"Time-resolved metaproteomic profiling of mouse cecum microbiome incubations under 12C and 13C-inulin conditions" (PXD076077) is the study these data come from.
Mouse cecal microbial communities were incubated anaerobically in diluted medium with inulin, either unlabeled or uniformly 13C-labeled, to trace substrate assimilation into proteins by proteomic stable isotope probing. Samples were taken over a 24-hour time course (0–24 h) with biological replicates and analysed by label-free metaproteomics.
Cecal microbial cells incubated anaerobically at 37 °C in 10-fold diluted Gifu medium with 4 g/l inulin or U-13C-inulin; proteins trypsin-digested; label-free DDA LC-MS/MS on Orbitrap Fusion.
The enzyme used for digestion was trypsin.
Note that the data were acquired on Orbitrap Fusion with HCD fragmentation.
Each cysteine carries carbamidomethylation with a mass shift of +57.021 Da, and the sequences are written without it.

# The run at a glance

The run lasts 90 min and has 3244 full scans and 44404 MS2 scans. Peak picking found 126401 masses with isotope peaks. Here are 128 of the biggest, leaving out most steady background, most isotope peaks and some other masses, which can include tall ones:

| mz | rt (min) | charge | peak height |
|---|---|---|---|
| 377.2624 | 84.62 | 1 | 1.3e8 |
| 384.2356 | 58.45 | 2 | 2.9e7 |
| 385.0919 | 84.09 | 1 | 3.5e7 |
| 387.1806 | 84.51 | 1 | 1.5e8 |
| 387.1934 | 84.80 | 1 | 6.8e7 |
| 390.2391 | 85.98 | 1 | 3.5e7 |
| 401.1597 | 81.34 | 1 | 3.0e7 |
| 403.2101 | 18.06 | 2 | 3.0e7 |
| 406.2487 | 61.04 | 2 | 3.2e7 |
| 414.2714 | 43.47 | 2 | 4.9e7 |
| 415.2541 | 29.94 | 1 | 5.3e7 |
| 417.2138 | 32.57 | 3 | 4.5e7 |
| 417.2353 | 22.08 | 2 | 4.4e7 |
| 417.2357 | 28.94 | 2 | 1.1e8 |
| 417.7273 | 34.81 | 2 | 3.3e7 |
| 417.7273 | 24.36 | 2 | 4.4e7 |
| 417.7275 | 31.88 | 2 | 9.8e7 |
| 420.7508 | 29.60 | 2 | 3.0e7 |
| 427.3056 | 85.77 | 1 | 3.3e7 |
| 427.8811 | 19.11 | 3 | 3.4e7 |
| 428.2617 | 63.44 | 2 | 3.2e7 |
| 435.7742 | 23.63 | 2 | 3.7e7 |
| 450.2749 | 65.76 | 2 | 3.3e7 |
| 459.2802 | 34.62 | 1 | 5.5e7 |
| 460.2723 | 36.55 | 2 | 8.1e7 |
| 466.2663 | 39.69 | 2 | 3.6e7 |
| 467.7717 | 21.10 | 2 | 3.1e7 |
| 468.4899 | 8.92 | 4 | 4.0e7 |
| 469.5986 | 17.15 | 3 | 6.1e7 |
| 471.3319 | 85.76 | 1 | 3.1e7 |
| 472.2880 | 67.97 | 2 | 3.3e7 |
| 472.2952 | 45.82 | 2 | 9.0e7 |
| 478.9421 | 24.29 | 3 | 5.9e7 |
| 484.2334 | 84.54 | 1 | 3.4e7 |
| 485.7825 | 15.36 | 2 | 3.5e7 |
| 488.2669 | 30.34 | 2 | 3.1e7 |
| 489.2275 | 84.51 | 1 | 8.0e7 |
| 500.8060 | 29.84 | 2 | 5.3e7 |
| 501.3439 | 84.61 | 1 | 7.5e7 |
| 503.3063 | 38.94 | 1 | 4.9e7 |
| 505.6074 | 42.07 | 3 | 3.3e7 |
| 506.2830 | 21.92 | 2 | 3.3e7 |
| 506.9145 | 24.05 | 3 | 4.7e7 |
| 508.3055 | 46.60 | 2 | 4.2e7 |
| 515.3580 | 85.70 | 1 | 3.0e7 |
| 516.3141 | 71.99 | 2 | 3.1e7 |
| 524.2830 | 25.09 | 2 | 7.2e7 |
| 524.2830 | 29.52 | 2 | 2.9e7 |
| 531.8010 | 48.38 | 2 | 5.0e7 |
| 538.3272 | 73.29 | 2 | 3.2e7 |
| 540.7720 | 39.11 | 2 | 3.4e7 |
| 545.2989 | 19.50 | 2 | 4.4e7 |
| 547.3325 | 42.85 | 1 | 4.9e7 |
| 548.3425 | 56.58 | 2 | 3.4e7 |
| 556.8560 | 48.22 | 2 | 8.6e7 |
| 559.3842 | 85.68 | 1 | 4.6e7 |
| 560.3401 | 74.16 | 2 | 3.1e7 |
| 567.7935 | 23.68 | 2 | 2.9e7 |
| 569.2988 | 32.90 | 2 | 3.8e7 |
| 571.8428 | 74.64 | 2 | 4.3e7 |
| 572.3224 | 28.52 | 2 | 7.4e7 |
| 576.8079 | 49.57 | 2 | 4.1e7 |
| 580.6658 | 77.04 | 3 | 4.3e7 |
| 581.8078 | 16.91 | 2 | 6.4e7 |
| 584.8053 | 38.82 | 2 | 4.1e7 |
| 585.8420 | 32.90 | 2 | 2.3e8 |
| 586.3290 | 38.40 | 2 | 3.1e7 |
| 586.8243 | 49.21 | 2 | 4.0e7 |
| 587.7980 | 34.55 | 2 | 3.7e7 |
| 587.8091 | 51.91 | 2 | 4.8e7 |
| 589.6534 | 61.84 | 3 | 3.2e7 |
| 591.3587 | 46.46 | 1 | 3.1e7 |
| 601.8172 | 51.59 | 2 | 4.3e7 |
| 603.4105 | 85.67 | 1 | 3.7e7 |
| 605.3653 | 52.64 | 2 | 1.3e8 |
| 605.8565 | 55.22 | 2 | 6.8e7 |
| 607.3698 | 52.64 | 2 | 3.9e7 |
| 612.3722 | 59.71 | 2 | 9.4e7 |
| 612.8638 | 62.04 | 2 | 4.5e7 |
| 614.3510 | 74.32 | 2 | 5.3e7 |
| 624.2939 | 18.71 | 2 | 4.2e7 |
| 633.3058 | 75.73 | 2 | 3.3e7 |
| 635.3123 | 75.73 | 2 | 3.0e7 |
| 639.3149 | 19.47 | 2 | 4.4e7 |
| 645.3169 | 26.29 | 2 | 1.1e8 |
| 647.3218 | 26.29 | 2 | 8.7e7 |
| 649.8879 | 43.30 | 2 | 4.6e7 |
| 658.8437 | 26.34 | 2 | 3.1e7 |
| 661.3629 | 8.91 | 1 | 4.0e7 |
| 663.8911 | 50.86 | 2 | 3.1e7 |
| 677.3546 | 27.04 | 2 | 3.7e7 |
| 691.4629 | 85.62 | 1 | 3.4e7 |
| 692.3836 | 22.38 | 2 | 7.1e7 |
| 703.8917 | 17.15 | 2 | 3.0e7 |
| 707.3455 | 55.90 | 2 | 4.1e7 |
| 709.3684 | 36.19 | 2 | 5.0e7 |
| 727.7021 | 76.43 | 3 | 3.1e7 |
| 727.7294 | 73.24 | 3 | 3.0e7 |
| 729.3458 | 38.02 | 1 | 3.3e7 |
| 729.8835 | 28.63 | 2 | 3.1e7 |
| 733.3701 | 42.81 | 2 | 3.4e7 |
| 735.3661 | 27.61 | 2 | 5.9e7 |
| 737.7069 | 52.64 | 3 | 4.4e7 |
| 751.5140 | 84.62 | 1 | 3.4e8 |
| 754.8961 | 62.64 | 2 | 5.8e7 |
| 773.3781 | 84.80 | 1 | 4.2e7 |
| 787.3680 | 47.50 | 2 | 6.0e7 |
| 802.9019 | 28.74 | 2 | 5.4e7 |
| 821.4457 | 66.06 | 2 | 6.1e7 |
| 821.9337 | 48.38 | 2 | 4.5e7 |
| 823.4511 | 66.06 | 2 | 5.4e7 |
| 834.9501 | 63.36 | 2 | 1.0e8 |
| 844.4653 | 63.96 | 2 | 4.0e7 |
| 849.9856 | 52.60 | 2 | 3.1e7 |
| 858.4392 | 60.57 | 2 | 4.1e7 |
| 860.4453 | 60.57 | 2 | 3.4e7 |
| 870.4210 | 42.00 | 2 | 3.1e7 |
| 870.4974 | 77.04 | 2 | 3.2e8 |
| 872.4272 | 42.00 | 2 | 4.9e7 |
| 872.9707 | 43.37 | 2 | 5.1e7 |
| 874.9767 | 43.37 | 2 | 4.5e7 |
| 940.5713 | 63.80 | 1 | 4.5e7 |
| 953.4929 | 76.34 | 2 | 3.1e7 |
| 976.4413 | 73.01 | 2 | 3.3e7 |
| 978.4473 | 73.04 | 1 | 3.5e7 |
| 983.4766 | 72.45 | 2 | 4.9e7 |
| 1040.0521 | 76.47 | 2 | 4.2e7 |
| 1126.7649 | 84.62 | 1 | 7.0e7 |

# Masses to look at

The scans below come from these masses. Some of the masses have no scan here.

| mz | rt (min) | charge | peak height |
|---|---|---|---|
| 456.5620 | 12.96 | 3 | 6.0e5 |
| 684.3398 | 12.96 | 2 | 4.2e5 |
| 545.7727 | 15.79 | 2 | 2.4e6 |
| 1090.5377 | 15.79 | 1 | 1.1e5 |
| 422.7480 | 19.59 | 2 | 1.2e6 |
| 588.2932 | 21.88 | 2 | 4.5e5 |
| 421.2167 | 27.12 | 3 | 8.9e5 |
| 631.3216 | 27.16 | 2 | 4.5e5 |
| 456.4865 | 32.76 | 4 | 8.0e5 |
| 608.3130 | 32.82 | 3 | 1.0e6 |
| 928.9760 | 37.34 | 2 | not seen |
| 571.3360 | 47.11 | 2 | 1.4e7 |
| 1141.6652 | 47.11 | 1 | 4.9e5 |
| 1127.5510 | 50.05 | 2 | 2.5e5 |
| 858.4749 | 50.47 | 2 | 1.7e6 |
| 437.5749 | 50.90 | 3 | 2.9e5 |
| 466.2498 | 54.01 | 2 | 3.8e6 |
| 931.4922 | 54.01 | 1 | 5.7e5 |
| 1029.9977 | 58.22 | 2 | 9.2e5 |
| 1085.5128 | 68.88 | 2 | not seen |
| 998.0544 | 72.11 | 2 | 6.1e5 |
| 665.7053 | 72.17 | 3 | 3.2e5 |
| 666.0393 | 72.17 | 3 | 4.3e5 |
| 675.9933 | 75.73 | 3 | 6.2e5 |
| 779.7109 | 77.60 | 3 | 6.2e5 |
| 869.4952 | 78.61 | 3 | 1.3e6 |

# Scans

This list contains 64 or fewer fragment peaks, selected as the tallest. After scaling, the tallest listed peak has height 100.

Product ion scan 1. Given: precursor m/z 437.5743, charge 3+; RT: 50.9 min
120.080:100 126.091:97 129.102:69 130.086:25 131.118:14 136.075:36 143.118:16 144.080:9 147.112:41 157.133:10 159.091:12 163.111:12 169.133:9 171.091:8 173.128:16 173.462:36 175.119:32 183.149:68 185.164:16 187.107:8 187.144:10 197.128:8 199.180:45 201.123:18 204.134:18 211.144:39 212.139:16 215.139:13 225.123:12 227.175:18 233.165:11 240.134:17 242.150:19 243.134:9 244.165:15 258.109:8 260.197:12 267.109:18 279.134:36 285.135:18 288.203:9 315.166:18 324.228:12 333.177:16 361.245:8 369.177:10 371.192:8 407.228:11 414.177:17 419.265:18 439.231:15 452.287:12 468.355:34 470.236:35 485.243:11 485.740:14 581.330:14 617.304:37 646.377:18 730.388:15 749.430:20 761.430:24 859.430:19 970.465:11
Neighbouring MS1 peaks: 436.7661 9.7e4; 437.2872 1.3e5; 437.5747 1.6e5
ID: PLLQEIFHEGK
Conf.: 99%
Runners-up: none
Marked peaks:
mz,ion
120.080,immonium F
129.102,y1-H2O
130.086,y1-NH3
147.112,y1
183.149,a2
187.107,y2-NH3
204.134,y2
211.144,b2
315.166,y3-H2O
324.228,b3
333.177,y3
371.192,internal-LQE
414.177,internal-FHE
452.287,b4
470.236,y4
485.243,y8-H2O²⁺
485.740,y8-NH3²⁺
581.330,b5
617.304,y5
730.388,y6
859.430,y7
970.465,y8-NH3

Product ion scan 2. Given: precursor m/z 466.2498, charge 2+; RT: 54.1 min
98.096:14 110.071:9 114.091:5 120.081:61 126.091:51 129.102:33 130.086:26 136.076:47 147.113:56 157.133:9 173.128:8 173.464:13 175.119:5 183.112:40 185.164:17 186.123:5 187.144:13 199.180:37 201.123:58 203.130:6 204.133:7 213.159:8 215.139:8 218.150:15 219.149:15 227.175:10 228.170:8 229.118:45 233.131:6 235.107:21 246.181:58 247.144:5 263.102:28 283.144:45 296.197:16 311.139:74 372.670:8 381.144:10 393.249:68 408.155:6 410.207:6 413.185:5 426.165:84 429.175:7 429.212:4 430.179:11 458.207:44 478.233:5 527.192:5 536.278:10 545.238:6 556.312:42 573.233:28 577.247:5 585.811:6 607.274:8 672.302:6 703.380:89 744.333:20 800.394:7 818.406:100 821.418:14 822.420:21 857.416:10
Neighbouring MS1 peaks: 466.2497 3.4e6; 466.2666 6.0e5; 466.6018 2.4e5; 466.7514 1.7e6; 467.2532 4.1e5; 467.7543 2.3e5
ID: IDFYFVK
Conf.: 98%
Runners-up: none
Marked peaks:
mz,ion
120.081,immonium F
129.102,y1-H2O
130.086,y1-NH3
136.076,immonium Y
147.113,y1
201.123,a2
219.149,internal-FV-CO
228.170,y2-H2O
229.118,b2
235.107,internal-DF-CO
246.181,y2
247.144,internal-FV
263.102,internal-DF
283.144,internal-FY-CO
311.139,internal-FY
393.249,y3
410.207,internal-YFV
426.165,internal-DFY
458.207,internal-FYF
556.312,y4
573.233,internal-DFYF
703.380,y5
800.394,y6-H2O
818.406,y6
Likely interfering peptide: ILVTLLHEMEAK [z=3] - y2 218.150, b2 227.175, y4 478.233, y5 607.274, y6 744.333, y7 857.416

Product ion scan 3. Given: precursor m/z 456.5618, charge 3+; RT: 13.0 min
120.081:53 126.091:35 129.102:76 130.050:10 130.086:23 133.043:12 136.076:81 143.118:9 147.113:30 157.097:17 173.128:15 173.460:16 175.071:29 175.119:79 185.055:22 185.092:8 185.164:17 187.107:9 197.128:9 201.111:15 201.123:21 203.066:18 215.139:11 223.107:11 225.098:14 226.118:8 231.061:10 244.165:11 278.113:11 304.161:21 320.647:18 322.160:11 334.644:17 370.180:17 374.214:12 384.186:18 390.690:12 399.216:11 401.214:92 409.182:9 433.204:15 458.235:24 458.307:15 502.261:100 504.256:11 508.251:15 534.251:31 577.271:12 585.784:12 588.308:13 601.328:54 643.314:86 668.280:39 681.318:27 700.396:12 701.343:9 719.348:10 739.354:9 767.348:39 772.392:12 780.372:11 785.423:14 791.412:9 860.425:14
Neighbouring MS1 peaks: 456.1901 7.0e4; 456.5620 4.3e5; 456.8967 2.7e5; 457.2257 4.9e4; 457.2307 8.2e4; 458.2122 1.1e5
ID: SPSHVCVVTPER
Conf.: 99%
Runners-up: none
Marked peaks:
mz,ion
133.043,immonium C(cam)
157.097,a2
175.119,y1
185.092,b2
201.111,y3²⁺
304.161,y2
334.644,b6²⁺
401.214,y3
409.182,b4
502.261,y4
508.251,b5
601.328,y5
668.280,b6
700.396,y6
739.354,a7
767.348,b7
860.425,y7

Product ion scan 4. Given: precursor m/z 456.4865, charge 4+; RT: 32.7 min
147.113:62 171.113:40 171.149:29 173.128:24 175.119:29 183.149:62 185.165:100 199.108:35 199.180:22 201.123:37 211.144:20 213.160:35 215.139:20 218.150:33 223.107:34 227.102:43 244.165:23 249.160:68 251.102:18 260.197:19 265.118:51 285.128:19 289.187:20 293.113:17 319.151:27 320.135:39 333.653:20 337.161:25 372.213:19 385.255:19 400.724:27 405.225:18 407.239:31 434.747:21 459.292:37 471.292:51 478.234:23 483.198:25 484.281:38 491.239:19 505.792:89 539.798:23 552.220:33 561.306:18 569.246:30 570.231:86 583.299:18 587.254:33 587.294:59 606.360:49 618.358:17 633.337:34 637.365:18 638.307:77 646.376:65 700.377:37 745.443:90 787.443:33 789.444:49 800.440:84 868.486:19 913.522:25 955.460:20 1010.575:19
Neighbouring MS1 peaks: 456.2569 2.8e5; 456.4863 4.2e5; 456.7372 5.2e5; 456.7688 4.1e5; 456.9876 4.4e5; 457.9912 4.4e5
ID: QAHYSPEPLGHFGLAAK
Conf.: 99%
Runners-up: none
Marked peaks:
mz,ion
147.113,y1
201.123,y2-NH3
218.150,y2
285.128,b5-H2O²⁺
289.187,y3
319.151,b3-H2O
320.135,b3-NH3
333.653,b6-H2O²⁺
337.161,b3
372.213,y7²⁺
400.724,y8²⁺
405.225,internal-PLGH
459.292,y5
483.198,b4-NH3
505.792,y10²⁺
561.306,y11-H2O²⁺
569.246,b5-H2O
570.231,b5-NH3
587.254,b5
606.360,y6
800.440,y8
913.522,y9
1010.575,y10

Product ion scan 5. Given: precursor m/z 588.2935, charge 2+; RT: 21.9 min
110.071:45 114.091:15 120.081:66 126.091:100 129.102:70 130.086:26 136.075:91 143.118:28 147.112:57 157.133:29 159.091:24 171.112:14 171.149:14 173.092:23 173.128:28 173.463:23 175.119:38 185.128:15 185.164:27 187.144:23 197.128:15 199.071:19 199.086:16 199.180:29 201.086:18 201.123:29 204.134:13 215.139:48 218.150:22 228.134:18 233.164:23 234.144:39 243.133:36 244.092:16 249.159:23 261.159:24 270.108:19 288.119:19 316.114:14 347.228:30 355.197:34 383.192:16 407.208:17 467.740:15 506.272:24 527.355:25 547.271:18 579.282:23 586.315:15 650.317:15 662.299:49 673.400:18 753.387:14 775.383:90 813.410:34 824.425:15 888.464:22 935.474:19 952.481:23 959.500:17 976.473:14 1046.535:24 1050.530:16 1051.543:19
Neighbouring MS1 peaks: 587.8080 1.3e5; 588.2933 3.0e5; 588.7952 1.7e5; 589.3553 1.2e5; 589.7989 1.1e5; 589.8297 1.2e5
ID: ESAILDAEAEK
Conf.: 98%
Runners-up: none
Marked peaks:
mz,ion
129.102,y1-H2O
130.086,y1-NH3
147.112,y1
199.071,b2-H2O
270.108,b3-H2O
288.119,b3
316.114,internal-DAE
383.192,b4-H2O
547.271,y5
579.282,parent-H2O²⁺
662.299,y6
775.383,y7
888.464,y8
959.500,y9
1046.535,y10

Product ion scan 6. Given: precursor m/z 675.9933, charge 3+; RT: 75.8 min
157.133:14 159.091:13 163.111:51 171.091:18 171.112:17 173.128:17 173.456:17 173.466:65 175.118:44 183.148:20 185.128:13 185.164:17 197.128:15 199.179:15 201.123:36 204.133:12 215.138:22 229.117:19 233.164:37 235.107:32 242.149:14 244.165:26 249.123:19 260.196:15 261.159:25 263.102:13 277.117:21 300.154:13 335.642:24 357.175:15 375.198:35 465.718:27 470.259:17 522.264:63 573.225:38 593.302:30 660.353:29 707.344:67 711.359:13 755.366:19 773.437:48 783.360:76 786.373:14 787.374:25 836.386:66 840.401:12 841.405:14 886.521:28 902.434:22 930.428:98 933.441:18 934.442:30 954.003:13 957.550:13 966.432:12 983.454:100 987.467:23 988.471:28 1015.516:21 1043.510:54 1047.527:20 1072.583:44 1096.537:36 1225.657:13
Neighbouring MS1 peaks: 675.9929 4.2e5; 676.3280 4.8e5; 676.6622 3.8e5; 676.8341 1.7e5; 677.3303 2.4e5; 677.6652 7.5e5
ID: DRDGEPLFLFENAFAER
Conf.: 99%
Runners-up: none
Marked peaks:
mz,ion
175.118,y1
233.164,internal-LF-CO
249.123,internal-FE-CO
261.159,internal-LF
277.117,internal-FE
335.642,b6²⁺
375.198,y3
465.718,b8²⁺
522.264,y4
573.225,b5
593.302,y5
707.344,y6
755.366,a7
783.360,b7
836.386,y7
902.434,a8
930.428,b8
966.432,y8-NH3
983.454,y8
1015.516,a9
1043.510,b9
1096.537,y9

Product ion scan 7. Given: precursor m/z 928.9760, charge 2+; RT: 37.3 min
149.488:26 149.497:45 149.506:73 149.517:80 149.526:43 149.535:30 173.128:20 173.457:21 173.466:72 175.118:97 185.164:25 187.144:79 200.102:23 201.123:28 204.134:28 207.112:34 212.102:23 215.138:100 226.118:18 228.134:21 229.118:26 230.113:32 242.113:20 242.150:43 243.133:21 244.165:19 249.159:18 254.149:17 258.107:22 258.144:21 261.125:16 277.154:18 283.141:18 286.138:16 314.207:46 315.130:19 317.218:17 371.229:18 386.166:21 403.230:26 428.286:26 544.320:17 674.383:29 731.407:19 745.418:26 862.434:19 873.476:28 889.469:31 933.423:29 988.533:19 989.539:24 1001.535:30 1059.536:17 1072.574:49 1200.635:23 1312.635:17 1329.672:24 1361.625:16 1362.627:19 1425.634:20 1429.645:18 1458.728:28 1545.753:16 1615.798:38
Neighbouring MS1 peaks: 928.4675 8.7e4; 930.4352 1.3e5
ID: IQGTQEQAQQASALLDR
Conf.: 99%
Runners-up: none
Marked peaks:
mz,ion
175.118,y1
212.102,internal-ASA-H2O
230.113,internal-ASA
242.150,b2
386.166,internal-QEQ
403.230,y3
674.383,y6
745.418,y7
873.476,y8
1001.535,y9
1072.574,y10
1200.635,y11
1312.635,y12-NH3
1329.672,y12
1615.798,y15

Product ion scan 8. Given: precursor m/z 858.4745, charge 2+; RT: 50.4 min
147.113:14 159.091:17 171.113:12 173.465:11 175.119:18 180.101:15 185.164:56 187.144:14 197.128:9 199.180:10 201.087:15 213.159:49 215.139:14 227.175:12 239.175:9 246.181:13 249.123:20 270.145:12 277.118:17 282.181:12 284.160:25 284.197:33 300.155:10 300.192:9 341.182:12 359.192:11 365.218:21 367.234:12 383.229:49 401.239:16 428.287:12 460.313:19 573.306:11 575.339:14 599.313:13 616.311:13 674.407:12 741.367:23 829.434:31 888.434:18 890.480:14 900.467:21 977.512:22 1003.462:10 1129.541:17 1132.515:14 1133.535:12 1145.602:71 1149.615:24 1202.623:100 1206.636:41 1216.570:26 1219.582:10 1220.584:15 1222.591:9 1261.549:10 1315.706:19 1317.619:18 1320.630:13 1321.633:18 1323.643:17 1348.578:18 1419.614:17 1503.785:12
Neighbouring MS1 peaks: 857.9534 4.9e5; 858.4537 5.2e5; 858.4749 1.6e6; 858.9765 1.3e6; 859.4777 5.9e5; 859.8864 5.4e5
ID: IVSTLGPASTDVDTIVK
Conf.: 99%
Runners-up: none
Marked peaks:
mz,ion
147.113,y1
171.113,internal-LG
185.164,a2
187.144,internal-TL-CO
197.128,internal-TL-H2O
213.159,b2
215.139,internal-TL
246.181,y2
282.181,b3-H2O
300.192,b3
359.192,internal-STLG
383.229,b4-H2O
401.239,b4
460.313,y4
573.306,y11²⁺
575.339,y5
674.407,y6
890.480,y8
977.512,y9
1145.602,y11
1202.623,y12
1315.706,y13
1503.785,y15

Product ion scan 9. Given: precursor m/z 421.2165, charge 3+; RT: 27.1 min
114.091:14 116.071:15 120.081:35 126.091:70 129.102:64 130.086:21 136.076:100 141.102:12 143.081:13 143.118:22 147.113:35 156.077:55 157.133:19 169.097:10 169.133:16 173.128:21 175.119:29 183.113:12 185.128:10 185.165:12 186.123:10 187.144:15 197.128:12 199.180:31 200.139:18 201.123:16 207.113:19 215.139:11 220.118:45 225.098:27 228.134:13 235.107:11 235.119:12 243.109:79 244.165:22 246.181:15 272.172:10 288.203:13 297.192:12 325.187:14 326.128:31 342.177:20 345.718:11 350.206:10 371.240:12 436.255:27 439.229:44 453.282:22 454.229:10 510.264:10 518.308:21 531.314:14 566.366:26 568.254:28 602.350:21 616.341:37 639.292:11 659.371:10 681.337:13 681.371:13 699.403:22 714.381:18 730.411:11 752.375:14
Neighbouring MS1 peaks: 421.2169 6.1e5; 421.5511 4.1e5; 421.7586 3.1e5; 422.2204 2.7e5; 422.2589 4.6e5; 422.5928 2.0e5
ID: MGHIELAAPVSH
Conf.: 99%
Runners-up: none
Marked peaks:
mz,ion
156.077,y1
220.118,y4²⁺
225.098,y2-H2O
243.109,y2
326.128,b3
342.177,y3
439.229,y4
510.264,y5
568.254,b5
681.337,b6
752.375,b7

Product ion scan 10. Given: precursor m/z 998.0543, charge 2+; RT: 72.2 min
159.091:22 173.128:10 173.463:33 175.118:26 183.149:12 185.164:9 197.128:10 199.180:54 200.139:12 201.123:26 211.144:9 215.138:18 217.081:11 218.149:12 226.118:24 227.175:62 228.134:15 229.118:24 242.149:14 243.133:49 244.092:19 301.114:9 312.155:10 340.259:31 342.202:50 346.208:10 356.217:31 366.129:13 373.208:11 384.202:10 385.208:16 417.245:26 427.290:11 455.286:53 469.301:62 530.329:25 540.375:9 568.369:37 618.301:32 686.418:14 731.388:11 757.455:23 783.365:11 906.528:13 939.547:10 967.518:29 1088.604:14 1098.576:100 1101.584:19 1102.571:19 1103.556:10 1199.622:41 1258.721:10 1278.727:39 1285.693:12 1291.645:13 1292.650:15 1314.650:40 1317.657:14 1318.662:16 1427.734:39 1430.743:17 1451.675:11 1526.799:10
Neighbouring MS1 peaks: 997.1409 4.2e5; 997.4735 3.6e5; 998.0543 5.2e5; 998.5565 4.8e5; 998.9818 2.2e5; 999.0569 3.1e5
ID: IIIEVLDTPEDAGVLAQAK
Conf.: 99%
Runners-up: none
Marked peaks:
mz,ion
199.180,a2
200.139,y2-H2O
201.123,y2-NH3
215.138,internal-IE-CO
217.081,internal-DT
218.149,y2
227.175,b2
228.134,internal-AGV
229.118,internal-EV
243.133,internal-IE
244.092,internal-DAG
340.259,b3
342.202,internal-IEV
346.208,y3
356.217,internal-IIE
417.245,y4
455.286,internal-IIEV
469.301,b4
530.329,y5
540.375,a5
568.369,b5
686.418,y7
757.455,y8
1098.576,y11
1199.622,y12
1314.650,y13
1427.734,y14
1526.799,y15

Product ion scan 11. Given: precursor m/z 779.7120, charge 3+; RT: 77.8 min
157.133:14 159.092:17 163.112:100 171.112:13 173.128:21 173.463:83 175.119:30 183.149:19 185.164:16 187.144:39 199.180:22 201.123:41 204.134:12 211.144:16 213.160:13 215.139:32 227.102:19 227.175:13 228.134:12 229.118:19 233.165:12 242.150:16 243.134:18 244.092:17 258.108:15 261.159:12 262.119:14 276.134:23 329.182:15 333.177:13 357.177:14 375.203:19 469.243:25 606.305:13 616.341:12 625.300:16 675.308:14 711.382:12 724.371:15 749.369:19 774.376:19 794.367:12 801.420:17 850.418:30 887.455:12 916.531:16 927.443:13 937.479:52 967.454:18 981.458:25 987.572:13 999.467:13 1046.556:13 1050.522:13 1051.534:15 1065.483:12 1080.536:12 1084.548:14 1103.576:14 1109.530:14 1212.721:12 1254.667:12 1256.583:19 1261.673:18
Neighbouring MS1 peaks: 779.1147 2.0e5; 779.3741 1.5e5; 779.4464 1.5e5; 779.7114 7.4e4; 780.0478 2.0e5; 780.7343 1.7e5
ID: YGYAGLVAGDIFQMTSETVADK via the M+1 peak
Conf.: 90%
Runners-up: none
Marked peaks:
mz,ion
333.177,y3
625.300,b6
724.371,b7
749.369,y7
850.418,y8
967.454,b10
981.458,y9
1080.536,b11
1256.583,y11

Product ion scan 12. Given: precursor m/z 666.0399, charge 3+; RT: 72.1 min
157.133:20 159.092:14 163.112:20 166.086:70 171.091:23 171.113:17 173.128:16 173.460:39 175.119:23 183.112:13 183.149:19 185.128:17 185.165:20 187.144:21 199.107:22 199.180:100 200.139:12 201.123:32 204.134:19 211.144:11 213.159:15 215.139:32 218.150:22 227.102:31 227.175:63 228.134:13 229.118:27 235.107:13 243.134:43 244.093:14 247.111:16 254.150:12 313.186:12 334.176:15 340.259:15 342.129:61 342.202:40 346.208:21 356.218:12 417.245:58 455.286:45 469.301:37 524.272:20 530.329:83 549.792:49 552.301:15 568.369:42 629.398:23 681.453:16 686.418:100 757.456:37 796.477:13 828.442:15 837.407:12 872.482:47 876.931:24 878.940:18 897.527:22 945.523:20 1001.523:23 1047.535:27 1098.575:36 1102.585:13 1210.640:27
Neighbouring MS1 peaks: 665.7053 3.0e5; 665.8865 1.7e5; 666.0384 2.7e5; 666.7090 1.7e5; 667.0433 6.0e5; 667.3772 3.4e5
ID: IIIEVLDTPEDAGVLAQAK via the M+1 peak
Conf.: 99%
Runners-up: none
Marked peaks:
mz,ion
157.133,internal-LA-CO
171.113,internal-TP-CO
185.128,internal-LA
185.165,internal-VL-CO
199.107,internal-TP
199.180,a2
200.139,y2-H2O
201.123,y2-NH3
213.159,internal-VL
215.139,internal-IE-CO
218.150,y2
227.102,internal-PE
227.175,b2
228.134,internal-AGV
229.118,internal-EV
243.134,internal-IE
244.093,internal-DAG
313.186,internal-LAQ
340.259,b3
342.129,internal-PED
342.202,internal-IEV
346.208,y3
356.218,internal-IIE
417.245,y4
455.286,internal-IIEV
469.301,b4
530.329,y5
549.792,y11²⁺
568.369,b5
629.398,y6
681.453,b6
686.418,y7
757.456,y8
796.477,b7
872.482,y9
897.527,b8
1001.523,y10
1098.575,y11

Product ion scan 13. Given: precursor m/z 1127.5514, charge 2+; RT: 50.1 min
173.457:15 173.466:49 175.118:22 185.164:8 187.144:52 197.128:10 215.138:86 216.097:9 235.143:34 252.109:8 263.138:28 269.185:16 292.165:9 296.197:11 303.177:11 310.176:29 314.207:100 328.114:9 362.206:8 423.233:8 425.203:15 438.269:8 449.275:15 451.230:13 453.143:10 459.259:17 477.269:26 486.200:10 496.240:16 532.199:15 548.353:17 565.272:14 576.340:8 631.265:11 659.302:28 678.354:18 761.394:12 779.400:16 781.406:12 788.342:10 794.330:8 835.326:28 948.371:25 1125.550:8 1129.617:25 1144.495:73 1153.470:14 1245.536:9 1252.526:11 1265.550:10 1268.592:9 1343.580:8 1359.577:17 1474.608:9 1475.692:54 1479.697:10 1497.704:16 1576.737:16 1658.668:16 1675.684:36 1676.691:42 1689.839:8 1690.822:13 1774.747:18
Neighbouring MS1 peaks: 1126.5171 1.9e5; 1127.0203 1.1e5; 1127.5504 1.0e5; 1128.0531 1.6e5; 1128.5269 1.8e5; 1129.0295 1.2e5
ID: ALEHNLTPILCCGE[+14.0157]SLEQR
Conf.: 20%
Runners-up: ALEHNLTPILCCGESLE[+14.0157]QR [20%]; anything else [60%]
Localization is not certain.
Marked peaks, taking the likeliest candidate:
mz,ion
175.118,y1
303.177,y2
423.233,a4
451.230,b4
565.272,b5
678.354,b6
761.394,b7-H2O
779.400,b7
1265.550,y10
1475.692,y12
1479.697,b13
1576.737,y13
1689.839,y14

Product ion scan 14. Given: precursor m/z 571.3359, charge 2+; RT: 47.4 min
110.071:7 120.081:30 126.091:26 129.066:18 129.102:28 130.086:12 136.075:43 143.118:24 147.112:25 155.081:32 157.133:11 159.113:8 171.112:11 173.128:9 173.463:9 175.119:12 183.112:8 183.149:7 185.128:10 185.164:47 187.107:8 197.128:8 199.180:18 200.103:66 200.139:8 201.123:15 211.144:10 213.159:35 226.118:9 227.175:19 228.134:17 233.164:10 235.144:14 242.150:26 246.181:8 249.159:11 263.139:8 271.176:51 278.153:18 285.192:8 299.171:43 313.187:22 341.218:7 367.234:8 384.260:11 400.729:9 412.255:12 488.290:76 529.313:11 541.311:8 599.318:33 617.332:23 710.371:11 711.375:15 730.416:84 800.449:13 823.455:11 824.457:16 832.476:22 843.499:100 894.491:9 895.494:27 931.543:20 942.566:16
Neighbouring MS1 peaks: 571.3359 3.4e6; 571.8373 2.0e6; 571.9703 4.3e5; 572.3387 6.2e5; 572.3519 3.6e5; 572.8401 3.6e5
ID: AGAVILEPIMK
Conf.: 99%
Runners-up: none
Marked peaks:
mz,ion
129.066,b2
129.102,y1-H2O
130.086,y1-NH3
147.112,y1
200.103,b3
228.134,internal-GAV
271.176,a4
278.153,y2
299.171,b4
341.218,internal-GAVI
384.260,a5
412.255,b5
488.290,y4
599.318,y5-H2O
617.332,y5
730.416,y6
843.499,y7
942.566,y8

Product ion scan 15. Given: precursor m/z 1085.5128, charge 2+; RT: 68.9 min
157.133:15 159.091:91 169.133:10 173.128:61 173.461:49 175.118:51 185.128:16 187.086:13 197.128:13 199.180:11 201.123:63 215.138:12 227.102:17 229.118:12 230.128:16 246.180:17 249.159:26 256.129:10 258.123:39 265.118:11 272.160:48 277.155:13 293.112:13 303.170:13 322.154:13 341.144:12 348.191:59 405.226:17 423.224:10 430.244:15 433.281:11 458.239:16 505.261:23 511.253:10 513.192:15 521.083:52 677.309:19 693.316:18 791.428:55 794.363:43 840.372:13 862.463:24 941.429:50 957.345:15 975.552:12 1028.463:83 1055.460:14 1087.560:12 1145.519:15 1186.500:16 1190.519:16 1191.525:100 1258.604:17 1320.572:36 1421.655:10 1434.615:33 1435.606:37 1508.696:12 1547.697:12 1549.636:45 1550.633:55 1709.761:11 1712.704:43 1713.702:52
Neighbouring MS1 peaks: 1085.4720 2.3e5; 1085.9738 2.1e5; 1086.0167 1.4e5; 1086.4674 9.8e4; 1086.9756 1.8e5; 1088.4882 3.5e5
ID: IAYLYEDLMNTYGDSGDVK via the M+3 peak
Conf.: 90%
Runners-up: none
Marked peaks:
mz,ion
157.133,a2
185.128,b2
246.180,y2
348.191,b3
505.261,y5
677.309,y7
840.372,y8
1055.460,y10
1186.500,y11
1547.697,b13

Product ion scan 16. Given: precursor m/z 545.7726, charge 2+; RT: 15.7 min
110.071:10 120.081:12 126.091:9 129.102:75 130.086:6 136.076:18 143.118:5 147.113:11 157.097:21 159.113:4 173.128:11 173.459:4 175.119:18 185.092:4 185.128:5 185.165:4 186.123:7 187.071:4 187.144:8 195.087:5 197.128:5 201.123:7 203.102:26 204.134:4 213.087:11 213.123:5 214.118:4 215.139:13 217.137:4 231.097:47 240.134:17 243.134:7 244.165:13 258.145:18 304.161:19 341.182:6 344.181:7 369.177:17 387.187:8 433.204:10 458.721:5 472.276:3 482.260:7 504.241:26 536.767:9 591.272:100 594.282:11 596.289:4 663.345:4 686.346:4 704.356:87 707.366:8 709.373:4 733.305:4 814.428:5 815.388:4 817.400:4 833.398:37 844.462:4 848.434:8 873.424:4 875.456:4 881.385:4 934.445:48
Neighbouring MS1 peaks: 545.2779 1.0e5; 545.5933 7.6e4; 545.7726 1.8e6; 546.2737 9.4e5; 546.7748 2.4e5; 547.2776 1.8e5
ID: GVTELSAEER
Conf.: 99%
Runners-up: none
Marked peaks:
mz,ion
129.102,a2
157.097,b2
173.128,internal-VT-CO
175.119,y1
201.123,internal-VT
203.102,internal-TE-CO
213.087,internal-TE-H2O
215.139,internal-EL-CO
231.097,internal-TE
240.134,b3-H2O
243.134,internal-EL
258.145,b3
304.161,y2
344.181,internal-TEL
369.177,b4-H2O
387.187,b4
433.204,y3
458.721,y8-H2O²⁺
482.260,b5-H2O
504.241,y4
536.767,parent-H2O²⁺
591.272,y5
686.346,y6-H2O
704.356,y6
815.388,y7-H2O
833.398,y7
934.445,y8

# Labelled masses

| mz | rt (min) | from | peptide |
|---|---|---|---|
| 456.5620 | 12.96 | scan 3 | SPSHVCVVTPER |
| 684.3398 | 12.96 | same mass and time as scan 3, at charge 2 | SPSHVCVVTPER |
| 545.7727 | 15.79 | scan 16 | GVTELSAEER |
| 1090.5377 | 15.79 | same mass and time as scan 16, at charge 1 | GVTELSAEER |
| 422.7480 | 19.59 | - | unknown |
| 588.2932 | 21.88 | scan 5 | ESAILDAEAEK |
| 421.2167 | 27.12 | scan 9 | MGHIELAAPVSH |
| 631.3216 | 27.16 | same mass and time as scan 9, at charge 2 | MGHIELAAPVSH |
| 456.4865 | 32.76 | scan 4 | QAHYSPEPLGHFGLAAK |
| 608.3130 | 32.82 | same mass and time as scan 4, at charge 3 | QAHYSPEPLGHFGLAAK |
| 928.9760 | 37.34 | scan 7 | IQGTQEQAQQASALLDR |
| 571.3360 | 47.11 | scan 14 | AGAVILEPIMK |
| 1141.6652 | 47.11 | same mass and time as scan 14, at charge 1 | AGAVILEPIMK |
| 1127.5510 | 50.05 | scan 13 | ALEHNLTPILCCGE[+14.0157]SLEQR (only a guess) |
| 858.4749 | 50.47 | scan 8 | IVSTLGPASTDVDTIVK |
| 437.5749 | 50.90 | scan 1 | PLLQEIFHEGK |
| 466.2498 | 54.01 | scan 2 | IDFYFVK |
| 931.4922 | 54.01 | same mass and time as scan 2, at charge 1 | IDFYFVK |
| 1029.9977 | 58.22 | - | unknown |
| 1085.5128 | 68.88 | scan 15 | IAYLYEDLMNTYGDSGDVK via the M+3 peak |
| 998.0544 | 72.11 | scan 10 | IIIEVLDTPEDAGVLAQAK |
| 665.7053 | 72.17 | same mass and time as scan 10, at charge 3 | IIIEVLDTPEDAGVLAQAK |
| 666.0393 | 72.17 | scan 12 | IIIEVLDTPEDAGVLAQAK via the M+1 peak |
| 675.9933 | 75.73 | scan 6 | DRDGEPLFLFENAFAER |
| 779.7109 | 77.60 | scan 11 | YGYAGLVAGDIFQMTSETVADK via the M+1 peak |
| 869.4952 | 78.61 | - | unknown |